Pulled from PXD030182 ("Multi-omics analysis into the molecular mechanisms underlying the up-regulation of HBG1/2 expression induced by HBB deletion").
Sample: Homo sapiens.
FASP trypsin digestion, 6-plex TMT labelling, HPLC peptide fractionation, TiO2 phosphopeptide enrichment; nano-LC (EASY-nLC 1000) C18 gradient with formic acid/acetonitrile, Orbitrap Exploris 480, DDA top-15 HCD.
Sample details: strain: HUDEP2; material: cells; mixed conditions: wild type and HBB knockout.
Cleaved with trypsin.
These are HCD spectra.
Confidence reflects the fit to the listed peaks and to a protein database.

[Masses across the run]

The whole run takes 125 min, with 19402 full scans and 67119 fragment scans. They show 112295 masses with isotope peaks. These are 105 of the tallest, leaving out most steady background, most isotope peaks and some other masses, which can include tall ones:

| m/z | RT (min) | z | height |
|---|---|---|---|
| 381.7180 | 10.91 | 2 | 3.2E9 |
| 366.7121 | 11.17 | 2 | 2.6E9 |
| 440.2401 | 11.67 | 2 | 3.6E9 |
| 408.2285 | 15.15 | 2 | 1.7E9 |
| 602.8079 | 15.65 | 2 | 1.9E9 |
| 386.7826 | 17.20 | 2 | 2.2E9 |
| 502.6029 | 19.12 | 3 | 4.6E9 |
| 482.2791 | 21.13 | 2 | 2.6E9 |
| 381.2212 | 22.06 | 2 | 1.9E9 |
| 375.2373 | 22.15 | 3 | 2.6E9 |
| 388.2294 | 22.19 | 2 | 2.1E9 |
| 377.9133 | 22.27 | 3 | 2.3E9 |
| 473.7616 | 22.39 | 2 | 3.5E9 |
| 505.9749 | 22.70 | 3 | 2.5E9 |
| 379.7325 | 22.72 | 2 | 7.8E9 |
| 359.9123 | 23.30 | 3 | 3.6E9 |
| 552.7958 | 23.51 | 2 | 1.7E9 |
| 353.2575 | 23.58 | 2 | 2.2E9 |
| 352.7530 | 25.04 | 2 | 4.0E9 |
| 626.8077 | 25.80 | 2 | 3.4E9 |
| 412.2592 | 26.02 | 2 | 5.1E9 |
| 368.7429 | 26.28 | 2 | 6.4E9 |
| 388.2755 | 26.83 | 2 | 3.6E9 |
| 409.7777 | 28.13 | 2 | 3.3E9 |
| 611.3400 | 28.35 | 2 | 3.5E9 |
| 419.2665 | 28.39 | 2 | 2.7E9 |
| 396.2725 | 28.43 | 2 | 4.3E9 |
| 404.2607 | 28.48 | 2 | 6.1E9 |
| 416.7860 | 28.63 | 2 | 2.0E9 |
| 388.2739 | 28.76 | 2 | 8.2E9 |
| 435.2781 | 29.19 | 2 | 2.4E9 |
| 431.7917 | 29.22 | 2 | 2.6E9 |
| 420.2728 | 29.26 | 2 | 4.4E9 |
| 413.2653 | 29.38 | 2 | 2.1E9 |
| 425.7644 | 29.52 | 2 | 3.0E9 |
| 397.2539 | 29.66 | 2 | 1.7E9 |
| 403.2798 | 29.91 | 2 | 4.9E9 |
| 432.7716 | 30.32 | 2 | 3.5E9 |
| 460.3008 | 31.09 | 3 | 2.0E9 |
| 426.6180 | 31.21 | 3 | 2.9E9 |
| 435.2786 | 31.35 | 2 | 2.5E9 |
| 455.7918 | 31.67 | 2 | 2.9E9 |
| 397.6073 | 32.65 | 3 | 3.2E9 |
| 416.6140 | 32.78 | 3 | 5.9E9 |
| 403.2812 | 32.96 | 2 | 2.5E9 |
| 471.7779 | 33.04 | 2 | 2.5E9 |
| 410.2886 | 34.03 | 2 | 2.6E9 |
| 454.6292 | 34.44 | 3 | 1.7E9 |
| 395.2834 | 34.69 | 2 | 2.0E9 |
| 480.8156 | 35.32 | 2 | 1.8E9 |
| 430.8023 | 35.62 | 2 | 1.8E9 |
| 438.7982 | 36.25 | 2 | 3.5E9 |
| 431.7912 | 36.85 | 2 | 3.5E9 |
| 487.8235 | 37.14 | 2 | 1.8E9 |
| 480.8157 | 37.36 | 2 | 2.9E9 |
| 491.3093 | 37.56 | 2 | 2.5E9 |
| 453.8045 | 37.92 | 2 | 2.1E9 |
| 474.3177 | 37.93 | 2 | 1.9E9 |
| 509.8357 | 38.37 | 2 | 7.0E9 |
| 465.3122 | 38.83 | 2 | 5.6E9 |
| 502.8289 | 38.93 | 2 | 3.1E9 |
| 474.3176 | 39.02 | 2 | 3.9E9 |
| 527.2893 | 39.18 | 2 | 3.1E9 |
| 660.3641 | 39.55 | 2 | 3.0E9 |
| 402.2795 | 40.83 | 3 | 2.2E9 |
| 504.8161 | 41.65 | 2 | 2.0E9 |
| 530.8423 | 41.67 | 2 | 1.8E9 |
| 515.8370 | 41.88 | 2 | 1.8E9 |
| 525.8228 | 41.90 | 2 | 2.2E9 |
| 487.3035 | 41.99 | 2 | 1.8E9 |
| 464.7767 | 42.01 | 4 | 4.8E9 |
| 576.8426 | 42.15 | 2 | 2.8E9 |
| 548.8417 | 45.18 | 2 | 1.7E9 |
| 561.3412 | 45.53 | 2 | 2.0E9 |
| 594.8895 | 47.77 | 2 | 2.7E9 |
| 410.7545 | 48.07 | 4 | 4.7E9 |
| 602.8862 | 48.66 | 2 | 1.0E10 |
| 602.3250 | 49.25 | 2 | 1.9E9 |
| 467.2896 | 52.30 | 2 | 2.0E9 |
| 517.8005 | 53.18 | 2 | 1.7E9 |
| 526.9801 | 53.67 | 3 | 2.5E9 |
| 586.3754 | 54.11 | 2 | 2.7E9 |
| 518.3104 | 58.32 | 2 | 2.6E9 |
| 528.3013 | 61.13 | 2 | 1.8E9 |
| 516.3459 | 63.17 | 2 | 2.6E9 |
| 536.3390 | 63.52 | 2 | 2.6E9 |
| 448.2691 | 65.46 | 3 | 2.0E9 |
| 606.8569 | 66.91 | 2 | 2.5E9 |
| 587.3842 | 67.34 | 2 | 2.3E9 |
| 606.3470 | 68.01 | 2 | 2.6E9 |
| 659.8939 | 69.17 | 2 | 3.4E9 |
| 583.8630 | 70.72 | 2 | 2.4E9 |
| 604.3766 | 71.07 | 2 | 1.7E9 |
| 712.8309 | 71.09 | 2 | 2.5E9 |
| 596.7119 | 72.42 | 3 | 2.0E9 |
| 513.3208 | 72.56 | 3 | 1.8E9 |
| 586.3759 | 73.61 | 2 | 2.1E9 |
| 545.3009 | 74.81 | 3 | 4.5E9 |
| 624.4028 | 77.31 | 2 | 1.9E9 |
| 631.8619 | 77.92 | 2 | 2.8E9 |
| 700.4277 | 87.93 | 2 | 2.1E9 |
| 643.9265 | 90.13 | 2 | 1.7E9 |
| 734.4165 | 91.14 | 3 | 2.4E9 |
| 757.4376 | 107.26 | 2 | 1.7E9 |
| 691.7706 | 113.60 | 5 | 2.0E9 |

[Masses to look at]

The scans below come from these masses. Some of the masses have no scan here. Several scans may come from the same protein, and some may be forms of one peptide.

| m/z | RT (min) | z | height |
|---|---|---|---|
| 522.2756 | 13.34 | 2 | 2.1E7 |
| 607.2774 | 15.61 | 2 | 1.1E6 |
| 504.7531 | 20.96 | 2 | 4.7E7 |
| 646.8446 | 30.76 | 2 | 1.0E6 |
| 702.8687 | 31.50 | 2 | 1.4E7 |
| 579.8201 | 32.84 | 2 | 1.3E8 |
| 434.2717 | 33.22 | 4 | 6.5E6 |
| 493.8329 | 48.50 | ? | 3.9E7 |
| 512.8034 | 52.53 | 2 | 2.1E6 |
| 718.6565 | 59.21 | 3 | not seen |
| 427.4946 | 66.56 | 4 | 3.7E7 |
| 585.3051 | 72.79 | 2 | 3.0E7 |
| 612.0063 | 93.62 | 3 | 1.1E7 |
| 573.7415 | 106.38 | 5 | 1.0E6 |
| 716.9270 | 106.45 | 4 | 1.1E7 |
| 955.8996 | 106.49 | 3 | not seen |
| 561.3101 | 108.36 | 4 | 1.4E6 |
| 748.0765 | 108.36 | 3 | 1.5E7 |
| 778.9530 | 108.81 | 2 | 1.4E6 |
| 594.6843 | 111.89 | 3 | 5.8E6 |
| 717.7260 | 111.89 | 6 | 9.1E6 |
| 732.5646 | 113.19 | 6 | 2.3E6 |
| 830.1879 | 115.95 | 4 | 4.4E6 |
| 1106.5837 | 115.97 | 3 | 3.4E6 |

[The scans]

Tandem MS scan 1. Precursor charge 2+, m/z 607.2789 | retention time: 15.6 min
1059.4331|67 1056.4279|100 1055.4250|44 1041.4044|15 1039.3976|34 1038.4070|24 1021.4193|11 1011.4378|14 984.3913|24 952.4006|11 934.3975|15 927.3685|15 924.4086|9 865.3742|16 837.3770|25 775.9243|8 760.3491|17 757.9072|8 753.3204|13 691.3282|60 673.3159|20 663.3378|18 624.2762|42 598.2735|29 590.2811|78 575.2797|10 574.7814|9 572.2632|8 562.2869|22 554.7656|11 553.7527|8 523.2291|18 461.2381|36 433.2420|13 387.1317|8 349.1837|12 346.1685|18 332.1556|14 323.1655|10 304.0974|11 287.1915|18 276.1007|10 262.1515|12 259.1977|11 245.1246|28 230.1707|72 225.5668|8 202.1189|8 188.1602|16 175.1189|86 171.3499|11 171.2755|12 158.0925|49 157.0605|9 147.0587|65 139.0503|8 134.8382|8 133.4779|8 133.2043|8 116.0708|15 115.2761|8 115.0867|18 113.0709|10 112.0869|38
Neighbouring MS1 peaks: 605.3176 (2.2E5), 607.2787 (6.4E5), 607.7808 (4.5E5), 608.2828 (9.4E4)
Putative peptide: [+229.1629]-GC[+71.0371]ETC[+71.0371]SSR
How sure: very likely
Other possibilities: none found
Ions assigned: 112.09 Imm-R-17, 158.09 y1-17, 175.12 y1, 230.17 cleaved tag, 245.12 y2-17, 259.20 a1, 262.15 y2, 276.10 internal-TC[+71.0371], 287.19 b1, 304.10 internal-C[+71.0371]E, 332.16 y3-17, 349.18 y3, 433.24 a2, 461.24 b2, 523.23 y4, 562.29 a3, 590.28 b3, 598.27 p-18^2, 624.28 y5, 663.34 a4, 673.32 b4-18, 691.33 b4, 753.32 y6, 837.38 a5, 865.37 b5, 924.41 a6, 927.37 y7, 934.40 b6-18, 952.40 b6, 1021.42 b7-18

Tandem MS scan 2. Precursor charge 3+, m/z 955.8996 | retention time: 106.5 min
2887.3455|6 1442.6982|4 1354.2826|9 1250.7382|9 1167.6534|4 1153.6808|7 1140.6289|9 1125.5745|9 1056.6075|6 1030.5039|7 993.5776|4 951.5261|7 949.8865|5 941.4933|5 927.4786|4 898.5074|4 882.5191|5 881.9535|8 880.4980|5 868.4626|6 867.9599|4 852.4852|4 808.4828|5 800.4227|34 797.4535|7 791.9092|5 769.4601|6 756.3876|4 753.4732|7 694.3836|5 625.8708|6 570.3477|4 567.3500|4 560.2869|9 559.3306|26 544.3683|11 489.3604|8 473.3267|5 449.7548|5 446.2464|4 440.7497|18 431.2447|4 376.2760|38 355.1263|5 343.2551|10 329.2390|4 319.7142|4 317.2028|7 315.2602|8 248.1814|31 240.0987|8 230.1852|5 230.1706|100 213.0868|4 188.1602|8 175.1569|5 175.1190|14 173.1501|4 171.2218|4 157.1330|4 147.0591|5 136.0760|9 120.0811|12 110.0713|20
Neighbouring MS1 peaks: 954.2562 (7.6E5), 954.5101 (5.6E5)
Putative peptide: (tmt)-LTDIRPIPDK(tmt)EFVETYIK(tmt) picked at isotope +1
How sure: very likely
Other possibilities: none found
Ions assigned: 120.08 Imm-F, 136.08 Imm-Y, 230.17 cleaved tag, 315.26 a1, 343.26 b1, 376.28 y1, 489.36 y2, 559.33 b3, 570.35 internal-PDK(tmt), 625.87 b9^2, 753.47 y4, 769.46 y15^3, 882.52 y5, 949.89 p-17^3, 1056.61 b14^2, 1153.68 y15^2, 1250.74 b9

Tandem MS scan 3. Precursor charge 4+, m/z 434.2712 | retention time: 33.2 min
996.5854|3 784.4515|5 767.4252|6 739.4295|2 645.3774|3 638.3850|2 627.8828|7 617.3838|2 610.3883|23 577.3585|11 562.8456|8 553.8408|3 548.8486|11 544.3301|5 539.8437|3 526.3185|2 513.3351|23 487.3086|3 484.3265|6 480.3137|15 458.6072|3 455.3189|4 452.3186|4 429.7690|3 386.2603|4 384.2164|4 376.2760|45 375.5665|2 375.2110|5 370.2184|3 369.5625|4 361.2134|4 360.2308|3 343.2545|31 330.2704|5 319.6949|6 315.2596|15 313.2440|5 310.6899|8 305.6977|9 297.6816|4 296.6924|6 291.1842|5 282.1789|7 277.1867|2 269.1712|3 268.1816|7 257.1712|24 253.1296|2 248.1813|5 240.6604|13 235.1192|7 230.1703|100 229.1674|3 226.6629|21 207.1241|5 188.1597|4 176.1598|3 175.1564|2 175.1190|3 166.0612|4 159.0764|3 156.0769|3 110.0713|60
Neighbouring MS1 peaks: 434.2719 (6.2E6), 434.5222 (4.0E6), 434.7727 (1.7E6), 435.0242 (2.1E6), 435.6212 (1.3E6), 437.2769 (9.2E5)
Putative peptide: (tmt)-IHTGEK(tmt)PHK(tmt)
How sure: very likely
Other possibilities: (tmt)-LHTGEK(tmt)PHK(tmt), long shot
Ions assigned for the leading candidate: 110.07 Imm-H, 159.08 internal-TG, 207.12 internal-PH-28, 230.17 cleaved tag, 235.12 internal-PH, 240.66 b2^2, 257.17 y2^2, 282.18 b3-18^2, 291.18 b3^2, 305.70 y3^2, 310.69 b4-18^2, 315.26 a1, 319.69 b4^2, 343.25 b1, 375.21 b5-18^2, 375.57 b6^3, 376.28 y1, 384.22 b5^2, 429.77 p-18^4, 452.32 a2, 455.32 internal-K(tmt)P, 480.31 b2, 484.33 y4^2, 487.31 internal-EK(tmt), 513.34 y2, 526.32 internal-GEK(tmt)-18, 539.84 y5-18^2, 544.33 internal-GEK(tmt), 548.85 y5^2, 553.84 b6-18^2, 562.85 b6^2, 577.36 y6^2, 610.39 y3, 627.88 y7^2, 638.39 b4, 645.38 internal-TGEK(tmt), 739.43 a5, 767.43 b5

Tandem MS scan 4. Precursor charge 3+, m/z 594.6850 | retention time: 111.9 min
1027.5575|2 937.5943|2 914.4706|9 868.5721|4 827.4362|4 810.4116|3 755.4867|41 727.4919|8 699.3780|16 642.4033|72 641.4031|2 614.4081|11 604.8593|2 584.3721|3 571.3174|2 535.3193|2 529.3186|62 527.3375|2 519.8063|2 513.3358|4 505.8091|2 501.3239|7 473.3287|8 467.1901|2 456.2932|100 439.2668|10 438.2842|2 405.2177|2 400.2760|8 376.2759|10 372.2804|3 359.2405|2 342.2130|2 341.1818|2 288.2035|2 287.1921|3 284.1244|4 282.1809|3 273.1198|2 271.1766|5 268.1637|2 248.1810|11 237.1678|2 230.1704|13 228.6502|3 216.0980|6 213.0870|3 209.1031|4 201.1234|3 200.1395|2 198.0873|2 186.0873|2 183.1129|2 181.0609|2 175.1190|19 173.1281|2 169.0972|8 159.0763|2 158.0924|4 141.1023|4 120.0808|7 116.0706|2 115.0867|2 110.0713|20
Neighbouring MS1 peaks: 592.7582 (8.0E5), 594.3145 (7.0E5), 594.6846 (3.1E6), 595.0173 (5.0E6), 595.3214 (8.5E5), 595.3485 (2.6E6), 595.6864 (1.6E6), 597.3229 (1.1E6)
Putative peptide: (tmt)-GLELLLSQGADPALR
How sure: near certain
Other possibilities: none found
Ions assigned: 141.10 internal-PA-28, 158.09 y1-17, 169.10 internal-PA, 173.13 internal-LS-28, 175.12 y1, 183.11 internal-LS-18, 186.09 internal-QG, 198.09 internal-SQ-18, 201.12 internal-LS, 213.09 internal-DP, 216.10 internal-SQ, 228.65 y4^2, 230.17 cleaved tag, 271.18 y2-17, 273.12 internal-SQG, 282.18 internal-PAL, 284.12 internal-ADP, 287.19 b1, 288.20 y2, 342.21 y3-17, 359.24 y3, 372.28 a2, 400.28 b2, 405.22 y8-18^2, 438.28 y4-18, 439.27 y4-17, 456.29 y4, 501.32 a3, 529.32 b3, 571.32 y5, 614.41 a4, 642.40 b4, 699.38 y7, 727.49 a5, 755.49 b5, 810.41 y8-17, 827.44 y8, 868.57 b6, 914.47 y9, 937.59 b7-18, 1027.56 y10

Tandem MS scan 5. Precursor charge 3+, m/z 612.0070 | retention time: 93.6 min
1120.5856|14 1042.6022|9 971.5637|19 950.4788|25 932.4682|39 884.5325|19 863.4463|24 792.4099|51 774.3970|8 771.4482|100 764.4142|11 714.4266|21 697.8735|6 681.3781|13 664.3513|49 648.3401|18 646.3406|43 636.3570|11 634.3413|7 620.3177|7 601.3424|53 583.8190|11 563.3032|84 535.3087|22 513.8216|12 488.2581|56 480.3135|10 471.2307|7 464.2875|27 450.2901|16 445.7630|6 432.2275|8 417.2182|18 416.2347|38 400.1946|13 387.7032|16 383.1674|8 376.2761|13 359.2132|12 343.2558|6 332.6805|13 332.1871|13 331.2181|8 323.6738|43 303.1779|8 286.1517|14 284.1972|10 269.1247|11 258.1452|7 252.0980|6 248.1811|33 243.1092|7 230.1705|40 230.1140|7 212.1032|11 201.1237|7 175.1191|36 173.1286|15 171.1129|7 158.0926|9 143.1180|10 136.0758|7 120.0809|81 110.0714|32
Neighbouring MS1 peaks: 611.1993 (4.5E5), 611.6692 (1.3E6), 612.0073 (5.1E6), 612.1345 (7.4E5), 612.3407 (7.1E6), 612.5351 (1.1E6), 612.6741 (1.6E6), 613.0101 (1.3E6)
Putative peptide: (tmt)-EGFTQASLGLLANQR
How sure: near certain
Other possibilities: none found
Ions assigned: 120.08 Imm-F, 143.12 internal-LG-28, 158.09 y1-17, 171.11 internal-LG, 173.13 internal-SL-28, 175.12 y1, 201.12 internal-SL, 212.10 internal-TQ-18, 230.11 internal-TQ, 230.17 cleaved tag, 243.11 internal-NQ, 258.15 internal-SLG, 284.20 internal-LGL, 286.15 y2-17, 303.18 y2, 331.22 a1, 359.21 b1, 400.19 y3-17, 416.23 b2, 417.22 y3, 471.23 y4-17, 488.26 y4, 535.31 a3, 563.30 b3, 601.34 y5, 636.36 y12^2, 646.34 b4-18, 664.35 b4, 714.43 y6, 764.41 a5, 771.45 y7, 774.40 b5-18, 792.41 b5, 863.45 b6, 884.53 y8, 932.47 b7-18, 950.48 b7, 971.56 y9, 1042.60 y10, 1120.59 b9

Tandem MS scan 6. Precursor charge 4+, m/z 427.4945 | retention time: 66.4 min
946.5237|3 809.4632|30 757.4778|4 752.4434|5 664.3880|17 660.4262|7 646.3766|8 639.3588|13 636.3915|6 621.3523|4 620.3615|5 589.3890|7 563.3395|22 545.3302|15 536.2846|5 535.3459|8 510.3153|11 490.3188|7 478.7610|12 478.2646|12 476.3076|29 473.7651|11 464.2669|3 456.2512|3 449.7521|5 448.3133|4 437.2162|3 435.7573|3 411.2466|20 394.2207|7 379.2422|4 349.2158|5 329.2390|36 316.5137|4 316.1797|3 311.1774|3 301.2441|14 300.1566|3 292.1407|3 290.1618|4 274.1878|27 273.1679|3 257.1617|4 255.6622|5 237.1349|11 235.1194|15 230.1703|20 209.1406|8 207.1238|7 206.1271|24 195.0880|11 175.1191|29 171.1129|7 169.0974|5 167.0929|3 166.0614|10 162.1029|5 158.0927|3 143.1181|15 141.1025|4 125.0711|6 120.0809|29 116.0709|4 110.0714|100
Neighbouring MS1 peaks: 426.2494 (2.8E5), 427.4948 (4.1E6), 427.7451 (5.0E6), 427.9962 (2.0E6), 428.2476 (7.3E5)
Putative peptide: (tmt)-VFSTPHGLEVHVR
How sure: near certain
Other possibilities: none found
Ions assigned: 110.07 Imm-H, 120.08 Imm-F, 143.12 internal-GL-28, 158.09 y1-17, 167.09 internal-HG-28, 171.11 internal-GL, 175.12 y1, 195.09 internal-HG, 206.13 y3^2, 207.12 internal-PH-28, 209.14 internal-VH-28, 230.17 cleaved tag, 235.12 internal-PH, 237.13 internal-VH, 255.66 y4^2, 257.16 y2-17, 274.19 y2, 292.14 internal-PHG, 300.16 internal-GLE, 301.24 a1, 311.18 y5-18^2, 316.18 y8^3, 329.24 b1, 394.22 y3-17, 411.25 y3, 437.22 internal-HGLE, 448.31 a2, 449.75 b6^2, 473.77 y8^2, 476.31 b2, 478.26 b7^2, 510.32 y4, 535.35 a3, 545.33 b3-18, 563.34 b3, 621.35 y5-18, 636.39 a4, 639.36 y5, 646.38 b4-18, 664.39 b4, 752.44 y6, 809.46 y7, 946.52 y8

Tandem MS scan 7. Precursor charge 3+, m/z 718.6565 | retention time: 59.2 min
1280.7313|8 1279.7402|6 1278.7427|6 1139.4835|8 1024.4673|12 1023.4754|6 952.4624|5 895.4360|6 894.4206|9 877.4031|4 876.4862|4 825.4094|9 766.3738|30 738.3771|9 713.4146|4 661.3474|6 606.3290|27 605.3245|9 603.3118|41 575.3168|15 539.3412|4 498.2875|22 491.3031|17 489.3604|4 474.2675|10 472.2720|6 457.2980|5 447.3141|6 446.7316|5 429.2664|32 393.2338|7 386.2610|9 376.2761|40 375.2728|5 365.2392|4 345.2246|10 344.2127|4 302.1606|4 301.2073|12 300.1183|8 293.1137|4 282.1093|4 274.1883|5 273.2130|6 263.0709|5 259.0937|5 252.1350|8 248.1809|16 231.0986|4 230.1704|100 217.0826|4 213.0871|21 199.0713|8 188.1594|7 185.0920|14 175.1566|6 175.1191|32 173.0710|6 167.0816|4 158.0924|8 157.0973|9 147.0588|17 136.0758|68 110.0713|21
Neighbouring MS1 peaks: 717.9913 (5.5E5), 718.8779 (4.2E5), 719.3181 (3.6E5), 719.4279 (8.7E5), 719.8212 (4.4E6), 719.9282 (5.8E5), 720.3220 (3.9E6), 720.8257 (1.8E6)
Putative peptide: [+229.1629]-AQC[+71.0371]YM[+15.9949]DTEQYEEAVR picked at isotope +2
How sure: very likely
Other possibilities: none found
Ions assigned: 136.08 Imm-Y, 158.09 y1-17, 175.12 y1, 230.17 cleaved tag, 273.21 a1, 274.19 y2, 301.21 b1, 302.16 y5^2, 345.22 y3, 429.27 b2, 474.27 y4, 575.32 a3, 603.31 b3, 738.38 a4, 766.37 b4, 877.40 y7-17, 1023.48 y8

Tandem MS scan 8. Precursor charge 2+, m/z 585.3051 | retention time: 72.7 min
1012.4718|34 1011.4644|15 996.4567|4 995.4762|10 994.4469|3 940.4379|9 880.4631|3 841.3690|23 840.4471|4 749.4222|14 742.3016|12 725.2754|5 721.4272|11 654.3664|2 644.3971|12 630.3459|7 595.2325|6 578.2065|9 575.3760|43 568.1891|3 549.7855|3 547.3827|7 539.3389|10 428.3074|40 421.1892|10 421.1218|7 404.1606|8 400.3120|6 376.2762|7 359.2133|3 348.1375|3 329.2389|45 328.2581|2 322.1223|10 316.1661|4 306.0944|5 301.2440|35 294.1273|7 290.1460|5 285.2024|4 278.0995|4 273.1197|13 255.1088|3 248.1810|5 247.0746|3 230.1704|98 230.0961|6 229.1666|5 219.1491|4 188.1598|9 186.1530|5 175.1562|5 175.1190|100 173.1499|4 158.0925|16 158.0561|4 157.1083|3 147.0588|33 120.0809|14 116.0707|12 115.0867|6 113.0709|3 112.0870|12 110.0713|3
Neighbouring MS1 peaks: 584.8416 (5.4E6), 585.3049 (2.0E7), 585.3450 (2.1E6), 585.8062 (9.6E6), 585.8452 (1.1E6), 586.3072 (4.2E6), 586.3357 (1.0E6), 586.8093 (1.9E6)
Putative peptide: [+229.1629]-VVFC[+71.0371]MDR
How sure: very likely
Other possibilities: none found
Ions assigned: 112.09 Imm-R-17, 120.08 Imm-F, 157.11 y1-18, 158.09 y1-17, 175.12 y1, 230.17 cleaved tag, 247.07 internal-MD, 273.12 y2-17, 278.10 internal-C[+71.0371]M-28, 290.15 y2, 294.13 internal-FC[+71.0371]-28, 301.24 a1, 306.09 internal-C[+71.0371]M, 322.12 internal-FC[+71.0371], 329.24 b1, 400.31 a2, 404.16 y3-17, 421.12 internal-C[+71.0371]MD, 421.19 y3, 428.31 b2, 547.38 a3, 568.19 internal-FC[+71.0371]MD, 575.38 b3, 578.21 y4-17, 595.23 y4, 721.43 a4, 725.28 y5-17, 742.30 y5, 749.42 b4, 841.37 y6, 880.46 b5

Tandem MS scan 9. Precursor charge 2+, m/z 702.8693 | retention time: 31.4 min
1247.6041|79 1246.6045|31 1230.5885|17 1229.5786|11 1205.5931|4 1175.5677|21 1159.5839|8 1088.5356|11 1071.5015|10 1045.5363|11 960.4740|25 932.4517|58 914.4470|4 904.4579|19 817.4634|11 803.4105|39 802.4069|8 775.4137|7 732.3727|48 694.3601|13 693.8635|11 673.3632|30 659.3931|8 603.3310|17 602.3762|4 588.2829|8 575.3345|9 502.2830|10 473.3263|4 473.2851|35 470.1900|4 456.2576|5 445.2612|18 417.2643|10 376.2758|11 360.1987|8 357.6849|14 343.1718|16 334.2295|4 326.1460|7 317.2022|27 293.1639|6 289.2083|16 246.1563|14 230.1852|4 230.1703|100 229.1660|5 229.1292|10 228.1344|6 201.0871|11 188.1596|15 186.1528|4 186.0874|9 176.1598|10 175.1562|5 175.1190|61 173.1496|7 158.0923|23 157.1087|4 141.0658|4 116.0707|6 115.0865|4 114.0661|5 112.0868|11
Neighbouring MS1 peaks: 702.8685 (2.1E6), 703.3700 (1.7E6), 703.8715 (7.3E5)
Putative peptide: (tmt)-SQGTEAELNAR
How sure: near certain
Other possibilities: none found
Ions assigned: 112.09 Imm-R-17, 157.11 y1-18, 158.09 y1-17, 175.12 y1, 186.09 internal-QG, 201.09 internal-EA, 228.13 internal-LN, 229.13 y2-17, 230.17 cleaved tag, 246.16 y2, 289.21 a1, 317.20 b1, 343.17 y3-17, 360.20 y3, 417.26 a2, 445.26 b2, 456.26 y4-17, 473.29 y4, 502.28 b3, 575.33 a4, 603.33 b4, 673.36 y6, 693.86 p-18^2, 694.36 p-17^2, 732.37 b5, 775.41 a6, 802.41 y7, 803.41 b6, 904.46 a7, 914.45 b7-18, 932.45 b7, 960.47 y9, 1045.54 b8, 1071.50 y10-17, 1088.54 y10, 1159.58 b9

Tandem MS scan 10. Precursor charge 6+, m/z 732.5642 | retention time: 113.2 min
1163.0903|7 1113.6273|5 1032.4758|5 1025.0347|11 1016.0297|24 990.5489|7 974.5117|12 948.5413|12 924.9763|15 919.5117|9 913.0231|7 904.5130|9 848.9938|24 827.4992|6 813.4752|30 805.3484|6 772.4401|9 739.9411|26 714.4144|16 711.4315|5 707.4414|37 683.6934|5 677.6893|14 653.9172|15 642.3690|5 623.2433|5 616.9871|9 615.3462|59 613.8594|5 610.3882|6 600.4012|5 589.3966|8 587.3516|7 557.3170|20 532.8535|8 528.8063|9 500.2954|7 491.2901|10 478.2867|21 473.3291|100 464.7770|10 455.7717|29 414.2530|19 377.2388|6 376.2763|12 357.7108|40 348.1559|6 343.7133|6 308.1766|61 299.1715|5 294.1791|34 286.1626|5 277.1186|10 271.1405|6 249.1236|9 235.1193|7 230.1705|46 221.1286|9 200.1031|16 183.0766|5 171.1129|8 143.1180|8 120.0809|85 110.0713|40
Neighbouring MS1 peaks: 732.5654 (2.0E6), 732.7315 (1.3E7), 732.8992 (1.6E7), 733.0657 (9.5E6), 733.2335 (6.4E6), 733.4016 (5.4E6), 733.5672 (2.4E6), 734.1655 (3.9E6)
Putative peptide: (tmt)-FTHVLTAGGIGPTHDDVTFEAVAQAFGDELK(tmt)PHPK(tmt)
How sure: near certain
Other possibilities: none found
Ions assigned: 110.07 Imm-H, 120.08 Imm-F, 143.12 internal-GI-28, 171.11 internal-GI, 200.10 internal-AQ, 221.13 internal-TF-28, 230.17 cleaved tag, 235.12 internal-PH, 249.12 internal-TF, 271.14 internal-AQA, 277.12 internal-FE, 299.17 b3-18^2, 308.18 b3^2, 348.16 internal-FEA, 357.71 b4^2, 376.28 y1, 377.24 b1, 414.25 b5^2, 455.77 b6-18^2, 464.78 b6^2, 473.33 y2, 478.29 b2, 491.29 b7-18^2, 500.30 b7^2, 528.81 b8^2, 532.85 y5^2, 557.32 b9^2, 587.35 a3, 589.40 y6^2, 610.39 y3, 613.86 b10^2, 615.35 b3, 616.99 b16^3, 642.37 b11^2, 653.92 y7^2, 683.69 b18^3, 707.44 y4, 711.43 y8^2, 714.41 b4, 739.94 y9^2, 813.48 y10^2, 827.50 b5, 848.99 y11^2, 904.51 y12-17^2, 913.02 y12^2, 924.98 b16^2, 948.54 y13^2, 974.51 b17^2, 1016.03 b18-18^2, 1025.03 b18^2, 1113.63 b9, 1163.09 b20^2

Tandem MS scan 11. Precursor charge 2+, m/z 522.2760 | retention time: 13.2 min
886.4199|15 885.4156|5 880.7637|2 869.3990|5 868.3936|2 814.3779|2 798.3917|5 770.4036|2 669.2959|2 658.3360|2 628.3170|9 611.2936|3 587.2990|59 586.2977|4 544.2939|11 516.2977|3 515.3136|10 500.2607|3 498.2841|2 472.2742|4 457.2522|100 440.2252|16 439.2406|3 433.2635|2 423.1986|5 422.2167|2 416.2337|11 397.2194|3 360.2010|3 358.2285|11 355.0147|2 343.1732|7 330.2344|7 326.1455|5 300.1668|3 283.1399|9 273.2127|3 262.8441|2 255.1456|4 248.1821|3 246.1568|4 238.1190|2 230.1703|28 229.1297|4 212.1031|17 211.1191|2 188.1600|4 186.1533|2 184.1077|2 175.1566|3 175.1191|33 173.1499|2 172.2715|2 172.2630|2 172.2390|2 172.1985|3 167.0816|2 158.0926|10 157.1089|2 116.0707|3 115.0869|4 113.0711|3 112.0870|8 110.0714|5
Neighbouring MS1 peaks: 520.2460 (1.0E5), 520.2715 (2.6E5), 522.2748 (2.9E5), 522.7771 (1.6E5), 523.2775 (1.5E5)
Putative peptide: (tmt)-QGGDPNAR
How sure: very likely
Other possibilities: none found
Ions assigned: 112.09 Imm-R-17, 157.11 y1-18, 158.09 y1-17, 175.12 y1, 184.11 internal-PN-28, 212.10 internal-PN, 229.13 y4^2, 230.17 cleaved tag, 246.16 y2, 283.14 internal-PNA, 330.23 a1, 343.17 y3-17, 358.23 b1, 360.20 y3, 439.24 y4-18, 440.23 y4-17, 457.25 y4, 472.27 b3, 587.30 b4, 611.29 y6-18, 669.30 y7-17, 770.40 a6, 798.39 b6

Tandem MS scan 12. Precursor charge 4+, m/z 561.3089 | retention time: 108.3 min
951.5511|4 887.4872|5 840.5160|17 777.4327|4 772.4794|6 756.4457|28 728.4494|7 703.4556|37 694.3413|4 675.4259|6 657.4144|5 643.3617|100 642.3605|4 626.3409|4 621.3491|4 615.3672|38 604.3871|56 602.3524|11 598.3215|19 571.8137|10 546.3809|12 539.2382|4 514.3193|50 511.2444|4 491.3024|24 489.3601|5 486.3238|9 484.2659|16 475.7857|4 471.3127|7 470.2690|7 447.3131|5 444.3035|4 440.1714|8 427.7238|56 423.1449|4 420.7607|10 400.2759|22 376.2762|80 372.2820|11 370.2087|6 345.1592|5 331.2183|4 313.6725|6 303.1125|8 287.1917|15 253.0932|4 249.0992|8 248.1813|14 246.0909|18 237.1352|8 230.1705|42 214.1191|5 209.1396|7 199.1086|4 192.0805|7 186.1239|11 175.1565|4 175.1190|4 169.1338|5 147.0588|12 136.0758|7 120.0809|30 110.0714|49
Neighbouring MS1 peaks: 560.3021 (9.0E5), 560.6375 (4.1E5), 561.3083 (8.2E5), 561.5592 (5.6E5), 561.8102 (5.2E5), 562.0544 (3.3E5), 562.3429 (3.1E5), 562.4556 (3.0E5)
Putative peptide: [+229.1629]-GLNELMNVC[+71.0371]QHVLDK[+229.1629]
How sure: very likely
Other possibilities: none found
Ions assigned: 110.07 Imm-H, 186.12 internal-NV-28, 209.14 internal-HV-28, 214.12 internal-NV, 230.17 cleaved tag, 237.14 internal-HV, 246.09 internal-MN, 287.19 b1, 303.11 internal-C[+71.0371]Q, 345.16 internal-MNV, 372.28 a2, 376.28 y1, 400.28 b2, 420.76 y5^2, 440.17 internal-C[+71.0371]QH, 475.79 y6-18^2, 486.32 a3, 491.30 y2, 514.32 b3, 539.24 internal-VC[+71.0371]QH, 571.81 y7^2, 604.39 y3, 615.37 a4, 621.35 y8^2, 626.34 b4-17, 643.36 b4, 703.46 y4, 728.45 a5, 756.45 b5, 840.52 y5, 887.49 b6, 951.55 y6-17

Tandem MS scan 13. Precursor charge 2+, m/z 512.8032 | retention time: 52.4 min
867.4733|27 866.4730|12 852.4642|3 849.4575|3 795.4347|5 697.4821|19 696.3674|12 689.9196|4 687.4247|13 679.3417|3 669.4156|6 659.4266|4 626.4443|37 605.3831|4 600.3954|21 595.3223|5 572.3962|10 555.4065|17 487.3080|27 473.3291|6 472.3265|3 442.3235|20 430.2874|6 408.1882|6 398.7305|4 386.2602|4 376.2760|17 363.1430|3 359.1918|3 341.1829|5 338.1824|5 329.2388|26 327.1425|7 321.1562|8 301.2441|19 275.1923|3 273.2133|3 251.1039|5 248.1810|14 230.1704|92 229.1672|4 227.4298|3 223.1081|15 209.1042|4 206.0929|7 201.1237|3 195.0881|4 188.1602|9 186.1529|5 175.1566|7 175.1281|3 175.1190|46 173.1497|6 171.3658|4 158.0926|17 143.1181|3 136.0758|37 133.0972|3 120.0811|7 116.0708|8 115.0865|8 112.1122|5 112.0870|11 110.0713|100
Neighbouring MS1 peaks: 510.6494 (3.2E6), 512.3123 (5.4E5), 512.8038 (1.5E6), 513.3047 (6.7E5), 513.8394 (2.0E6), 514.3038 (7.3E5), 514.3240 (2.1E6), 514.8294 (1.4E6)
Putative peptide: (tmt)-VTGLSYR
How sure: very likely
Other possibilities: none found
Ions assigned: 112.09 Imm-R-17, 136.08 Imm-Y, 158.09 y1-17, 175.12 y1, 230.17 cleaved tag, 301.24 a1, 321.16 y2-17, 329.24 b1, 338.18 y2, 359.19 internal-TGLS, 408.19 y3-17, 430.29 b2, 487.31 b3, 572.40 a4, 595.32 y5, 600.40 b4, 659.43 a5, 669.42 b5-18, 679.34 y6-17, 687.42 b5, 696.37 y6

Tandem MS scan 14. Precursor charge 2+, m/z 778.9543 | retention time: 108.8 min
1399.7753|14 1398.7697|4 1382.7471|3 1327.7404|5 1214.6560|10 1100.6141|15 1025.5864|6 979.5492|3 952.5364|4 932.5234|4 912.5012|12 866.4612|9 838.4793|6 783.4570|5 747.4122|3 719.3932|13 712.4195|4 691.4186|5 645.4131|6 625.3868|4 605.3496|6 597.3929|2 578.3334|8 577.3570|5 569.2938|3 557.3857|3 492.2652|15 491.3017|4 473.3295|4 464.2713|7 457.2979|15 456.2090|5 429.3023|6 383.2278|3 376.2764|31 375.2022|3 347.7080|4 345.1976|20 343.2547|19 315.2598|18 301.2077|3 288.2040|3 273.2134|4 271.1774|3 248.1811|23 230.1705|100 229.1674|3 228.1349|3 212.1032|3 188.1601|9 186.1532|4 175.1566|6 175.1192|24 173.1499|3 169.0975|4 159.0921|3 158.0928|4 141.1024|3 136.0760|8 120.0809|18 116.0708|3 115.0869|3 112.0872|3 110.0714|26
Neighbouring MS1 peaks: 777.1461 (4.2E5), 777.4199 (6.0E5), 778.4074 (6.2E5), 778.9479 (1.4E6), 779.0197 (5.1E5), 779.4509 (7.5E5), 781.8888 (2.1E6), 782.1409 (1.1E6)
Putative peptide: (tmt)-LNPASAEIMLLR
How sure: near certain
Other possibilities: none found
Ions assigned: 112.09 Imm-R-17, 158.09 y1-17, 175.12 y1, 230.17 cleaved tag, 271.18 y2-17, 288.20 y2, 315.26 a1, 343.25 b1, 429.30 a2, 456.21 internal-PASAE, 457.30 b2, 569.29 internal-PASAEI, 597.39 a4, 625.39 b4, 645.41 y5, 712.42 b5, 783.46 b6, 912.50 b7, 932.52 y8, 1025.59 b8, 1100.61 y10, 1214.66 y11
Looks chimeric with: (tmt)-DFINFISDK(tmt)/2 at m/z 778.94, with 376.28 y1, 491.30 y2, 492.27 b2, 578.33 y3, 605.35 b3, 691.42 y4, 719.39 b4, 866.46 b5, 952.54 y6, 979.55 b6

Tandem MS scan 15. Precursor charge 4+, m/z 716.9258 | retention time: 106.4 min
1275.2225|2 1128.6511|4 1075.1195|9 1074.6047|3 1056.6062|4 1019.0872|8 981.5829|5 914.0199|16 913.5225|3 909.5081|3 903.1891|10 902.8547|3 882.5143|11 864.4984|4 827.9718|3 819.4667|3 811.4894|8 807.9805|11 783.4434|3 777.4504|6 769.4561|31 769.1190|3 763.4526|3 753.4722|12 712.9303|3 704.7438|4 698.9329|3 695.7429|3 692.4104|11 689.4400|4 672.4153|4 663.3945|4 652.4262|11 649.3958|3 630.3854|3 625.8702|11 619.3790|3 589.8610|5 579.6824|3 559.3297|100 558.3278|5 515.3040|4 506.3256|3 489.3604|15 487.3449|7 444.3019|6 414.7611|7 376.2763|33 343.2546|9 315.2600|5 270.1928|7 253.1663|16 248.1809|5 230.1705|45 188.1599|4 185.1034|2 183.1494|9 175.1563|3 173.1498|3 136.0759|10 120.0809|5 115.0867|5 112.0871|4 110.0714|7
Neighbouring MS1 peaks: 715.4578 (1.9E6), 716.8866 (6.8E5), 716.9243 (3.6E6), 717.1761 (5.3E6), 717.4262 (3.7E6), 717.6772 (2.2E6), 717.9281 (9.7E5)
Putative peptide: (tmt)-LTDIRPIPDK(tmt)EFVETYIK(tmt)
How sure: near certain
Other possibilities: none found
Ions assigned: 112.09 Imm-R-17, 120.08 Imm-F, 136.08 Imm-Y, 230.17 cleaved tag, 270.19 internal-IR, 315.26 a1, 343.25 b1, 376.28 y1, 414.76 b5^2, 444.30 b2, 489.36 y2, 559.33 b3, 579.68 b11^3, 625.87 b9^2, 652.43 y3, 672.42 b4, 704.74 b14^3, 753.47 y4, 769.46 y15^3, 807.98 y9^2, 811.49 b5-17, 864.50 y5-18, 882.51 y5, 914.02 y11^2, 981.58 y6, 1019.09 y13^2, 1056.61 b14^2, 1128.65 y7

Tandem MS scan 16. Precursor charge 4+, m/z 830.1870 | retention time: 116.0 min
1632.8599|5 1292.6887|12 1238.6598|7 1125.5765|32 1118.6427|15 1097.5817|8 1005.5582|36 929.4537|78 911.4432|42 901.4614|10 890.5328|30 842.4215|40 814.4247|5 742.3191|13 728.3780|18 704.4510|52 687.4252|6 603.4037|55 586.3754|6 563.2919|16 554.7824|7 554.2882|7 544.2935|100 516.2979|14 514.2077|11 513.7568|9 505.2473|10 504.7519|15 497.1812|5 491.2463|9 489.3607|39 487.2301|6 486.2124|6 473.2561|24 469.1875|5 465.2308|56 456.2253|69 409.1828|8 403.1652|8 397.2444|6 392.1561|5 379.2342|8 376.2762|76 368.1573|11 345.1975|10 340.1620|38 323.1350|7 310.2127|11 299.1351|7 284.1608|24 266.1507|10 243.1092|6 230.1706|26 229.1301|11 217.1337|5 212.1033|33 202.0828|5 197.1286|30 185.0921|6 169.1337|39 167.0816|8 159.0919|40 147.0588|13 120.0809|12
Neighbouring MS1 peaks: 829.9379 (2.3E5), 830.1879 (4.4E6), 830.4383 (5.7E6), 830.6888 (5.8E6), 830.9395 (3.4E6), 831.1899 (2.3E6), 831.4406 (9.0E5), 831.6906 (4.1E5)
Putative peptide: [+229.1629]-DQAPSNSPVLSTLFPNQC[+71.0371]LDWTNLK[+229.1629]
How sure: very likely
Other possibilities: none found
Ions assigned: 120.08 Imm-F, 159.09 Imm-W, 167.08 internal-PS-18, 169.13 internal-PV-28, 185.09 internal-PS, 197.13 internal-PV, 202.08 internal-SN, 212.10 internal-PN, 230.17 cleaved tag, 243.11 internal-NQ, 266.15 internal-SPV-18, 284.16 internal-SPV, 299.14 internal-PSN, 310.21 internal-PVL, 340.16 internal-PNQ, 345.20 b1, 376.28 y1, 397.24 internal-SPVL, 403.17 internal-C[+71.0371]LD, 456.23 b2-17, 473.26 b2, 487.23 internal-FPNQ, 489.36 y2, 514.21 internal-PNQC[+71.0371], 516.30 a3, 544.29 b3, 586.38 y3-17, 603.40 y3, 687.43 y4-17, 704.45 y4, 728.38 b5, 742.32 internal-PNQC[+71.0371]LD, 814.42 a6, 842.42 b6, 890.53 y5, 901.46 a7, 911.44 b7-18, 929.45 b7, 1005.56 y6, 1097.58 a9, 1118.64 y7, 1125.58 b9, 1238.66 b10, 1292.69 y8

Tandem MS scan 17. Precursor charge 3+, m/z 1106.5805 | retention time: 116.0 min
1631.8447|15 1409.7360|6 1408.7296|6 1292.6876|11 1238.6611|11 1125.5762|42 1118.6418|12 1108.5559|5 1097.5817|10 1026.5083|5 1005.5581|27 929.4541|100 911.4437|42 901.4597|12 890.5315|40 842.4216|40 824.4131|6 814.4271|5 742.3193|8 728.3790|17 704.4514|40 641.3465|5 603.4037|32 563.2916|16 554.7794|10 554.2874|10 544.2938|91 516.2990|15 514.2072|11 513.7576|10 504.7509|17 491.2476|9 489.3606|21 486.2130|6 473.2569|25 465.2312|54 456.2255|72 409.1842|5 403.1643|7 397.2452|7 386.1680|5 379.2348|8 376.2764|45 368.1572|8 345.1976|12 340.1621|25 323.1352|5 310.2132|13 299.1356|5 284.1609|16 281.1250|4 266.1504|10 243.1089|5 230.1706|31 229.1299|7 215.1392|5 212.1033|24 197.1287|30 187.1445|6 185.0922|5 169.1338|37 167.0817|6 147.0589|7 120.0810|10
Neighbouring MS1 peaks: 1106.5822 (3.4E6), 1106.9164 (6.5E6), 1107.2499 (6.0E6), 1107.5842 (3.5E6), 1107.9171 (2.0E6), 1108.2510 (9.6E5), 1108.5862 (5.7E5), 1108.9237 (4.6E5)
Same neutral mass as scan 16, at another charge and at about the same time. Recurring here: scan 16's y1, y2, y3, y4, y5, y6, y7 and y8.
Putative peptide: [+229.1629]-DQAPSNSPVLSTLFPNQC[+71.0371]LDWTNLK[+229.1629]
How sure: very likely
Other possibilities: none found
Ions assigned: 120.08 Imm-F, 167.08 internal-PS-18, 169.13 internal-PV-28, 185.09 internal-PS, 187.14 internal-TL-28, 197.13 internal-PV, 212.10 internal-PN, 215.14 internal-TL, 230.17 cleaved tag, 243.11 internal-NQ, 266.15 internal-SPV-18, 281.13 internal-PSN-18, 284.16 internal-SPV, 299.14 internal-PSN, 310.21 internal-PVL, 340.16 internal-PNQ, 345.20 b1, 376.28 y1, 386.17 internal-PSNS, 397.25 internal-SPVL, 403.16 internal-C[+71.0371]LD, 456.23 b2-17, 473.26 b2, 489.36 y2, 514.21 internal-PNQC[+71.0371], 516.30 a3, 544.29 b3, 603.40 y3, 641.35 b4, 704.45 y4, 728.38 b5, 742.32 internal-PNQC[+71.0371]LD, 814.43 a6, 824.41 b6-18, 842.42 b6, 890.53 y5, 901.46 a7, 911.44 b7-18, 929.45 b7, 1005.56 y6, 1026.51 b8, 1097.58 a9, 1108.56 b9-17, 1118.64 y7, 1125.58 b9, 1238.66 b10, 1292.69 y8, 1408.73 b12-18, 1409.74 b12-18 isotope, 1631.84 y11

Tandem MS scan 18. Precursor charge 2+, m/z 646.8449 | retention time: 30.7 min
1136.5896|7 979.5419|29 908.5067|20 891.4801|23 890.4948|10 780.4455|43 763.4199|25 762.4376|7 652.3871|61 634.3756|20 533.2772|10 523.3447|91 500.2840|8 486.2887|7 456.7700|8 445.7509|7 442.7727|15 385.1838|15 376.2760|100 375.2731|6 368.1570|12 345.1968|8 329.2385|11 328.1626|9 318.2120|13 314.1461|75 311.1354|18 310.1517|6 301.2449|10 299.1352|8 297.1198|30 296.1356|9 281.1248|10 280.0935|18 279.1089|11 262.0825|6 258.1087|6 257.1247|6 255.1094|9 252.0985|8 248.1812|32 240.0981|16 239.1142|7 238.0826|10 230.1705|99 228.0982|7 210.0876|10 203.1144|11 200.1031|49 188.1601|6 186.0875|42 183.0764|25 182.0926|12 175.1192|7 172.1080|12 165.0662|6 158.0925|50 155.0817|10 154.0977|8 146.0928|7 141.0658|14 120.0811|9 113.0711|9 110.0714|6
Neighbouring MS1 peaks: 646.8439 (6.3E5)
Putative peptide: NAQAQQEFK(tmt)
How sure: near certain
Other possibilities: none found
Ions assigned: 120.08 Imm-F, 158.09 a2, 172.11 internal-AQ-28, 186.09 b2, 200.10 internal-AQ, 230.17 cleaved tag, 240.10 internal-QE-18, 257.12 internal-QQ, 258.11 internal-QE, 296.14 b3-18, 297.12 b3-17, 314.15 b3, 328.16 internal-QAQ, 368.16 b4-17, 376.28 y1, 385.18 b4, 445.75 y5-18^2, 523.34 y2, 634.38 y3-18, 652.39 y3, 762.44 y4-18, 763.42 y4-17, 780.45 y4, 890.49 y5-18, 891.48 y5-17, 908.51 y5, 979.54 y6

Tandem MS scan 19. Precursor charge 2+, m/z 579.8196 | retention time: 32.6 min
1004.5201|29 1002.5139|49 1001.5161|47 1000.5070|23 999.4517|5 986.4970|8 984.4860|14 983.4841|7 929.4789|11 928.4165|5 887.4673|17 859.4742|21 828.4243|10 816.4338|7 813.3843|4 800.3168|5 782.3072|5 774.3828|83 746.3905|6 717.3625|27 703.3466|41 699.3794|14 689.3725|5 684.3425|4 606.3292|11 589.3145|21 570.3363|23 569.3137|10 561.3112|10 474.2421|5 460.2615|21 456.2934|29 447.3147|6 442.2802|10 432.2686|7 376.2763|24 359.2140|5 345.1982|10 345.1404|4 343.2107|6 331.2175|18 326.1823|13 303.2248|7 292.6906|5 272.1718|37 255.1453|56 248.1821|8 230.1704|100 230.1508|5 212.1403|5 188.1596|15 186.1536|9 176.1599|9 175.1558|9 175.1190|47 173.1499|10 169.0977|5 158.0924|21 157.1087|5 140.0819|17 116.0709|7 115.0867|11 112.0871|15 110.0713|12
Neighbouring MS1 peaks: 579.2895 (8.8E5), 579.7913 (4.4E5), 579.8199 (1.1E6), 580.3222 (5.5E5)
Putative peptide: (tmt)-TEEQGIPR
How sure: very likely
Other possibilities: none found
Ions assigned: 112.09 Imm-R-17, 157.11 y1-18, 158.09 y1-17, 175.12 y1, 230.17 cleaved tag, 255.15 y2-17, 272.17 y2, 303.22 a1, 331.22 b1, 432.27 a2, 442.28 y4, 460.26 b2, 561.31 a3, 570.34 y5, 689.37 a4, 699.38 y6, 717.36 b4, 746.39 a5, 774.38 b5, 828.42 y7, 859.47 a6, 887.47 b6
Looks chimeric with: (tmt)-ETQDLPAR/2 at m/z 579.82, with 343.21 y3, 456.29 y4, 703.35 b4, 816.43 b5

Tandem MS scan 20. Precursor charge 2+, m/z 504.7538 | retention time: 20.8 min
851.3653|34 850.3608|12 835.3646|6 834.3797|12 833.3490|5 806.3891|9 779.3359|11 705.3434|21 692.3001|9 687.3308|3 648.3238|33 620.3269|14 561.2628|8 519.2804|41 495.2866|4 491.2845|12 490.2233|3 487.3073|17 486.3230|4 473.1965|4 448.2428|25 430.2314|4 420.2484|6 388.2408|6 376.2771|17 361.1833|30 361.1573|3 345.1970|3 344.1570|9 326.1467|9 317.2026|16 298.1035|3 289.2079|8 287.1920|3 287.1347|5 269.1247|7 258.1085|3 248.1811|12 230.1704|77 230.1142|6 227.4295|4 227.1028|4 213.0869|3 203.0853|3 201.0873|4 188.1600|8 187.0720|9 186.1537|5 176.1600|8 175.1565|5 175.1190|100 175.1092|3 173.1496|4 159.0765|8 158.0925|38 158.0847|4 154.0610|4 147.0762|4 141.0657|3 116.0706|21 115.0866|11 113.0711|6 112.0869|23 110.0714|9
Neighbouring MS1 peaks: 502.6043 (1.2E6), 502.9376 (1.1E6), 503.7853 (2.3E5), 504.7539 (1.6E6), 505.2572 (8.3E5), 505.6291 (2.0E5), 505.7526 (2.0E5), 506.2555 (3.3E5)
Putative peptide: (tmt)-SMAEGER
How sure: very likely
Other possibilities: none found
Ions assigned: 112.09 Imm-R-17, 158.09 y1-17, 159.08 internal-EG-28, 175.12 y1, 187.07 internal-EG, 201.09 internal-AE, 203.09 internal-MA, 230.17 cleaved tag, 258.11 internal-AEG, 287.13 y2-17, 289.21 a1, 317.20 b1, 344.16 y3-17, 361.18 y3, 420.25 a2, 430.23 b2-18, 448.24 b2, 473.20 y4-17, 490.22 y4, 491.28 a3, 519.28 b3, 561.26 y5, 620.33 a4, 648.32 b4, 687.33 b5-18, 692.30 y6, 705.34 b5, 806.39 a6, 834.38 b6

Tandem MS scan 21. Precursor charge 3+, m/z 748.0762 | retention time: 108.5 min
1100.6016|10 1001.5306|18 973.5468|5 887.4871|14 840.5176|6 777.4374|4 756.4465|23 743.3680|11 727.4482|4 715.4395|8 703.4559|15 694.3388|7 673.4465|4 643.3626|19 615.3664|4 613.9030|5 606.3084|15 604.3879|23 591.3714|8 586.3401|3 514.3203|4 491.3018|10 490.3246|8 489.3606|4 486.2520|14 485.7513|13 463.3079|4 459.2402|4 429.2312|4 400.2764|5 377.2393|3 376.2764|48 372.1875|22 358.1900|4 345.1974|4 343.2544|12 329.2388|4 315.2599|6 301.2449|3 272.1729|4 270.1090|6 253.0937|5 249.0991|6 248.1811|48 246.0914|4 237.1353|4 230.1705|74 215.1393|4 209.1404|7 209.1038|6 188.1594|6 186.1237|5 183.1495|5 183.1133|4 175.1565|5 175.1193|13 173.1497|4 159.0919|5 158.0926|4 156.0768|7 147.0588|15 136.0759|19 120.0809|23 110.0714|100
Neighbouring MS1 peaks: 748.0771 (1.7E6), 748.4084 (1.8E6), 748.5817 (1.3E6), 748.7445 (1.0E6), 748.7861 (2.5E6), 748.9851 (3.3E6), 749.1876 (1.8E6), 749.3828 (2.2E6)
The same neutral mass as scan 12, at another charge and at about the same time. Shared peaks include that scan's b4, b5, b6, y1, y2, y3, y4 and y5.
Putative peptide: [+229.1629]-GLNELMNVC[+71.0371]QHVLDK[+229.1629]
How sure: very likely
Other possibilities: none found
Ions assigned: 110.07 Imm-H, 230.17 cleaved tag, 376.28 y1, 400.28 b2, 491.30 y2, 514.32 b3, 604.39 y3, 615.37 a4, 643.36 b4, 703.46 y4, 756.45 b5, 840.52 y5, 887.49 b6, 1001.53 b7, 1100.60 b8

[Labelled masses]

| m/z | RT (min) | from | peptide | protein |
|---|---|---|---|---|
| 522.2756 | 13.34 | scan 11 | (tmt)-QGGDPNAR | ANKLE1 |
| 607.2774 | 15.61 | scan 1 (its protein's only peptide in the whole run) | [+229.1629]-GC[+71.0371]ETC[+71.0371]SSR | PCSK6 (rests on one peptide) |
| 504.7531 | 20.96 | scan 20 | (tmt)-SMAEGER | POLR1D (or a close relative) |
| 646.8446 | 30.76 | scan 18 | NAQAQQEFK(tmt) | DNAJC7 |
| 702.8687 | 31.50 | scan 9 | (tmt)-SQGTEAELNAR | ANKLE1 |
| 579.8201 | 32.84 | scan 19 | (tmt)-TEEQGIPR | - |
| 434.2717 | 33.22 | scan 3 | (tmt)-IHTGEK(tmt)PHK(tmt) | GFI1B (or a close relative) |
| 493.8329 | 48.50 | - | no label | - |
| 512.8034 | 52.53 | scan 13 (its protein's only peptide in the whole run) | (tmt)-VTGLSYR | RAD51B (rests on one peptide) |
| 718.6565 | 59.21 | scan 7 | [+229.1629]-AQC[+71.0371]YM[+15.9949]DTEQYEEAVR picked at isotope +2 | DNAJC7 |
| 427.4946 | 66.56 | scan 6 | (tmt)-VFSTPHGLEVHVR | GFI1B (or a close relative) |
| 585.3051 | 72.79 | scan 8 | [+229.1629]-VVFC[+71.0371]MDR | DNAJC7 |
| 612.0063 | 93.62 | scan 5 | (tmt)-EGFTQASLGLLANQR | VPS50 |
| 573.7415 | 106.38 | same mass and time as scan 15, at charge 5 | (tmt)-LTDIRPIPDK(tmt)EFVETYIK(tmt) | VPS50 |
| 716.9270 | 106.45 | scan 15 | (tmt)-LTDIRPIPDK(tmt)EFVETYIK(tmt) | VPS50 |
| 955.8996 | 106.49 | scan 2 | (tmt)-LTDIRPIPDK(tmt)EFVETYIK(tmt) picked at isotope +1 | VPS50 |
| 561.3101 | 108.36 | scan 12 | [+229.1629]-GLNELMNVC[+71.0371]QHVLDK[+229.1629] | POLR1D |
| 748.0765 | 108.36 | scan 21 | [+229.1629]-GLNELMNVC[+71.0371]QHVLDK[+229.1629] | POLR1D |
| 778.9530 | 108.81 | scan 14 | (tmt)-LNPASAEIMLLR | HOOK1 |
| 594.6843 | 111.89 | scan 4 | (tmt)-GLELLLSQGADPALR | ANKLE1 |
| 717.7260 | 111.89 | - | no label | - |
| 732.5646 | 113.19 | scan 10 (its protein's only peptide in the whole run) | (tmt)-FTHVLTAGGIGPTHDDVTFEAVAQAFGDELK(tmt)PHPK(tmt) | FLAD1 (rests on one peptide) |
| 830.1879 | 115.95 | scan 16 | [+229.1629]-DQAPSNSPVLSTLFPNQC[+71.0371]LDWTNLK[+229.1629] | GFI1B |
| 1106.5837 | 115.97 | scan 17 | [+229.1629]-DQAPSNSPVLSTLFPNQC[+71.0371]LDWTNLK[+229.1629] | GFI1B |

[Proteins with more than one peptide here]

- Scans 2, 5 and 15: 2 peptides of Syndetin (VPS50, Q96JG6). These scans cover residues 148-162 and 891-908 of its 964 residues.
- Scans 3, 6, 16 and 17: 3 peptides of Zinc finger protein Gfi-1b (GFI1B, Q5VTD9). These scans cover residues 37-61, 171-183 and 269-277 of its 330 residues. 2 of the peptides could also come from a close relative.
- Scans 4, 9 and 11: 3 peptides of Ankyrin repeat and LEM domain-containing protein 1 (ANKLE1, Q8NAG6). These scans cover residues 65-72, 91-105 and 264-274 of its 615 residues.
- Scans 7, 8 and 18: 3 peptides of DnaJ homolog subfamily C member 7 (DNAJC7, Q99615). These scans cover residues 129-137, 161-167 and 335-349 of its 494 residues.
- Scans 12, 20 and 21: 2 peptides of DNA-directed RNA polymerases I and III subunit RPAC2 (POLR1D, P0DPB6). These scans cover residues 17-23 and 99-113 of its 133 residues. 1 of the peptides could also come from a close relative.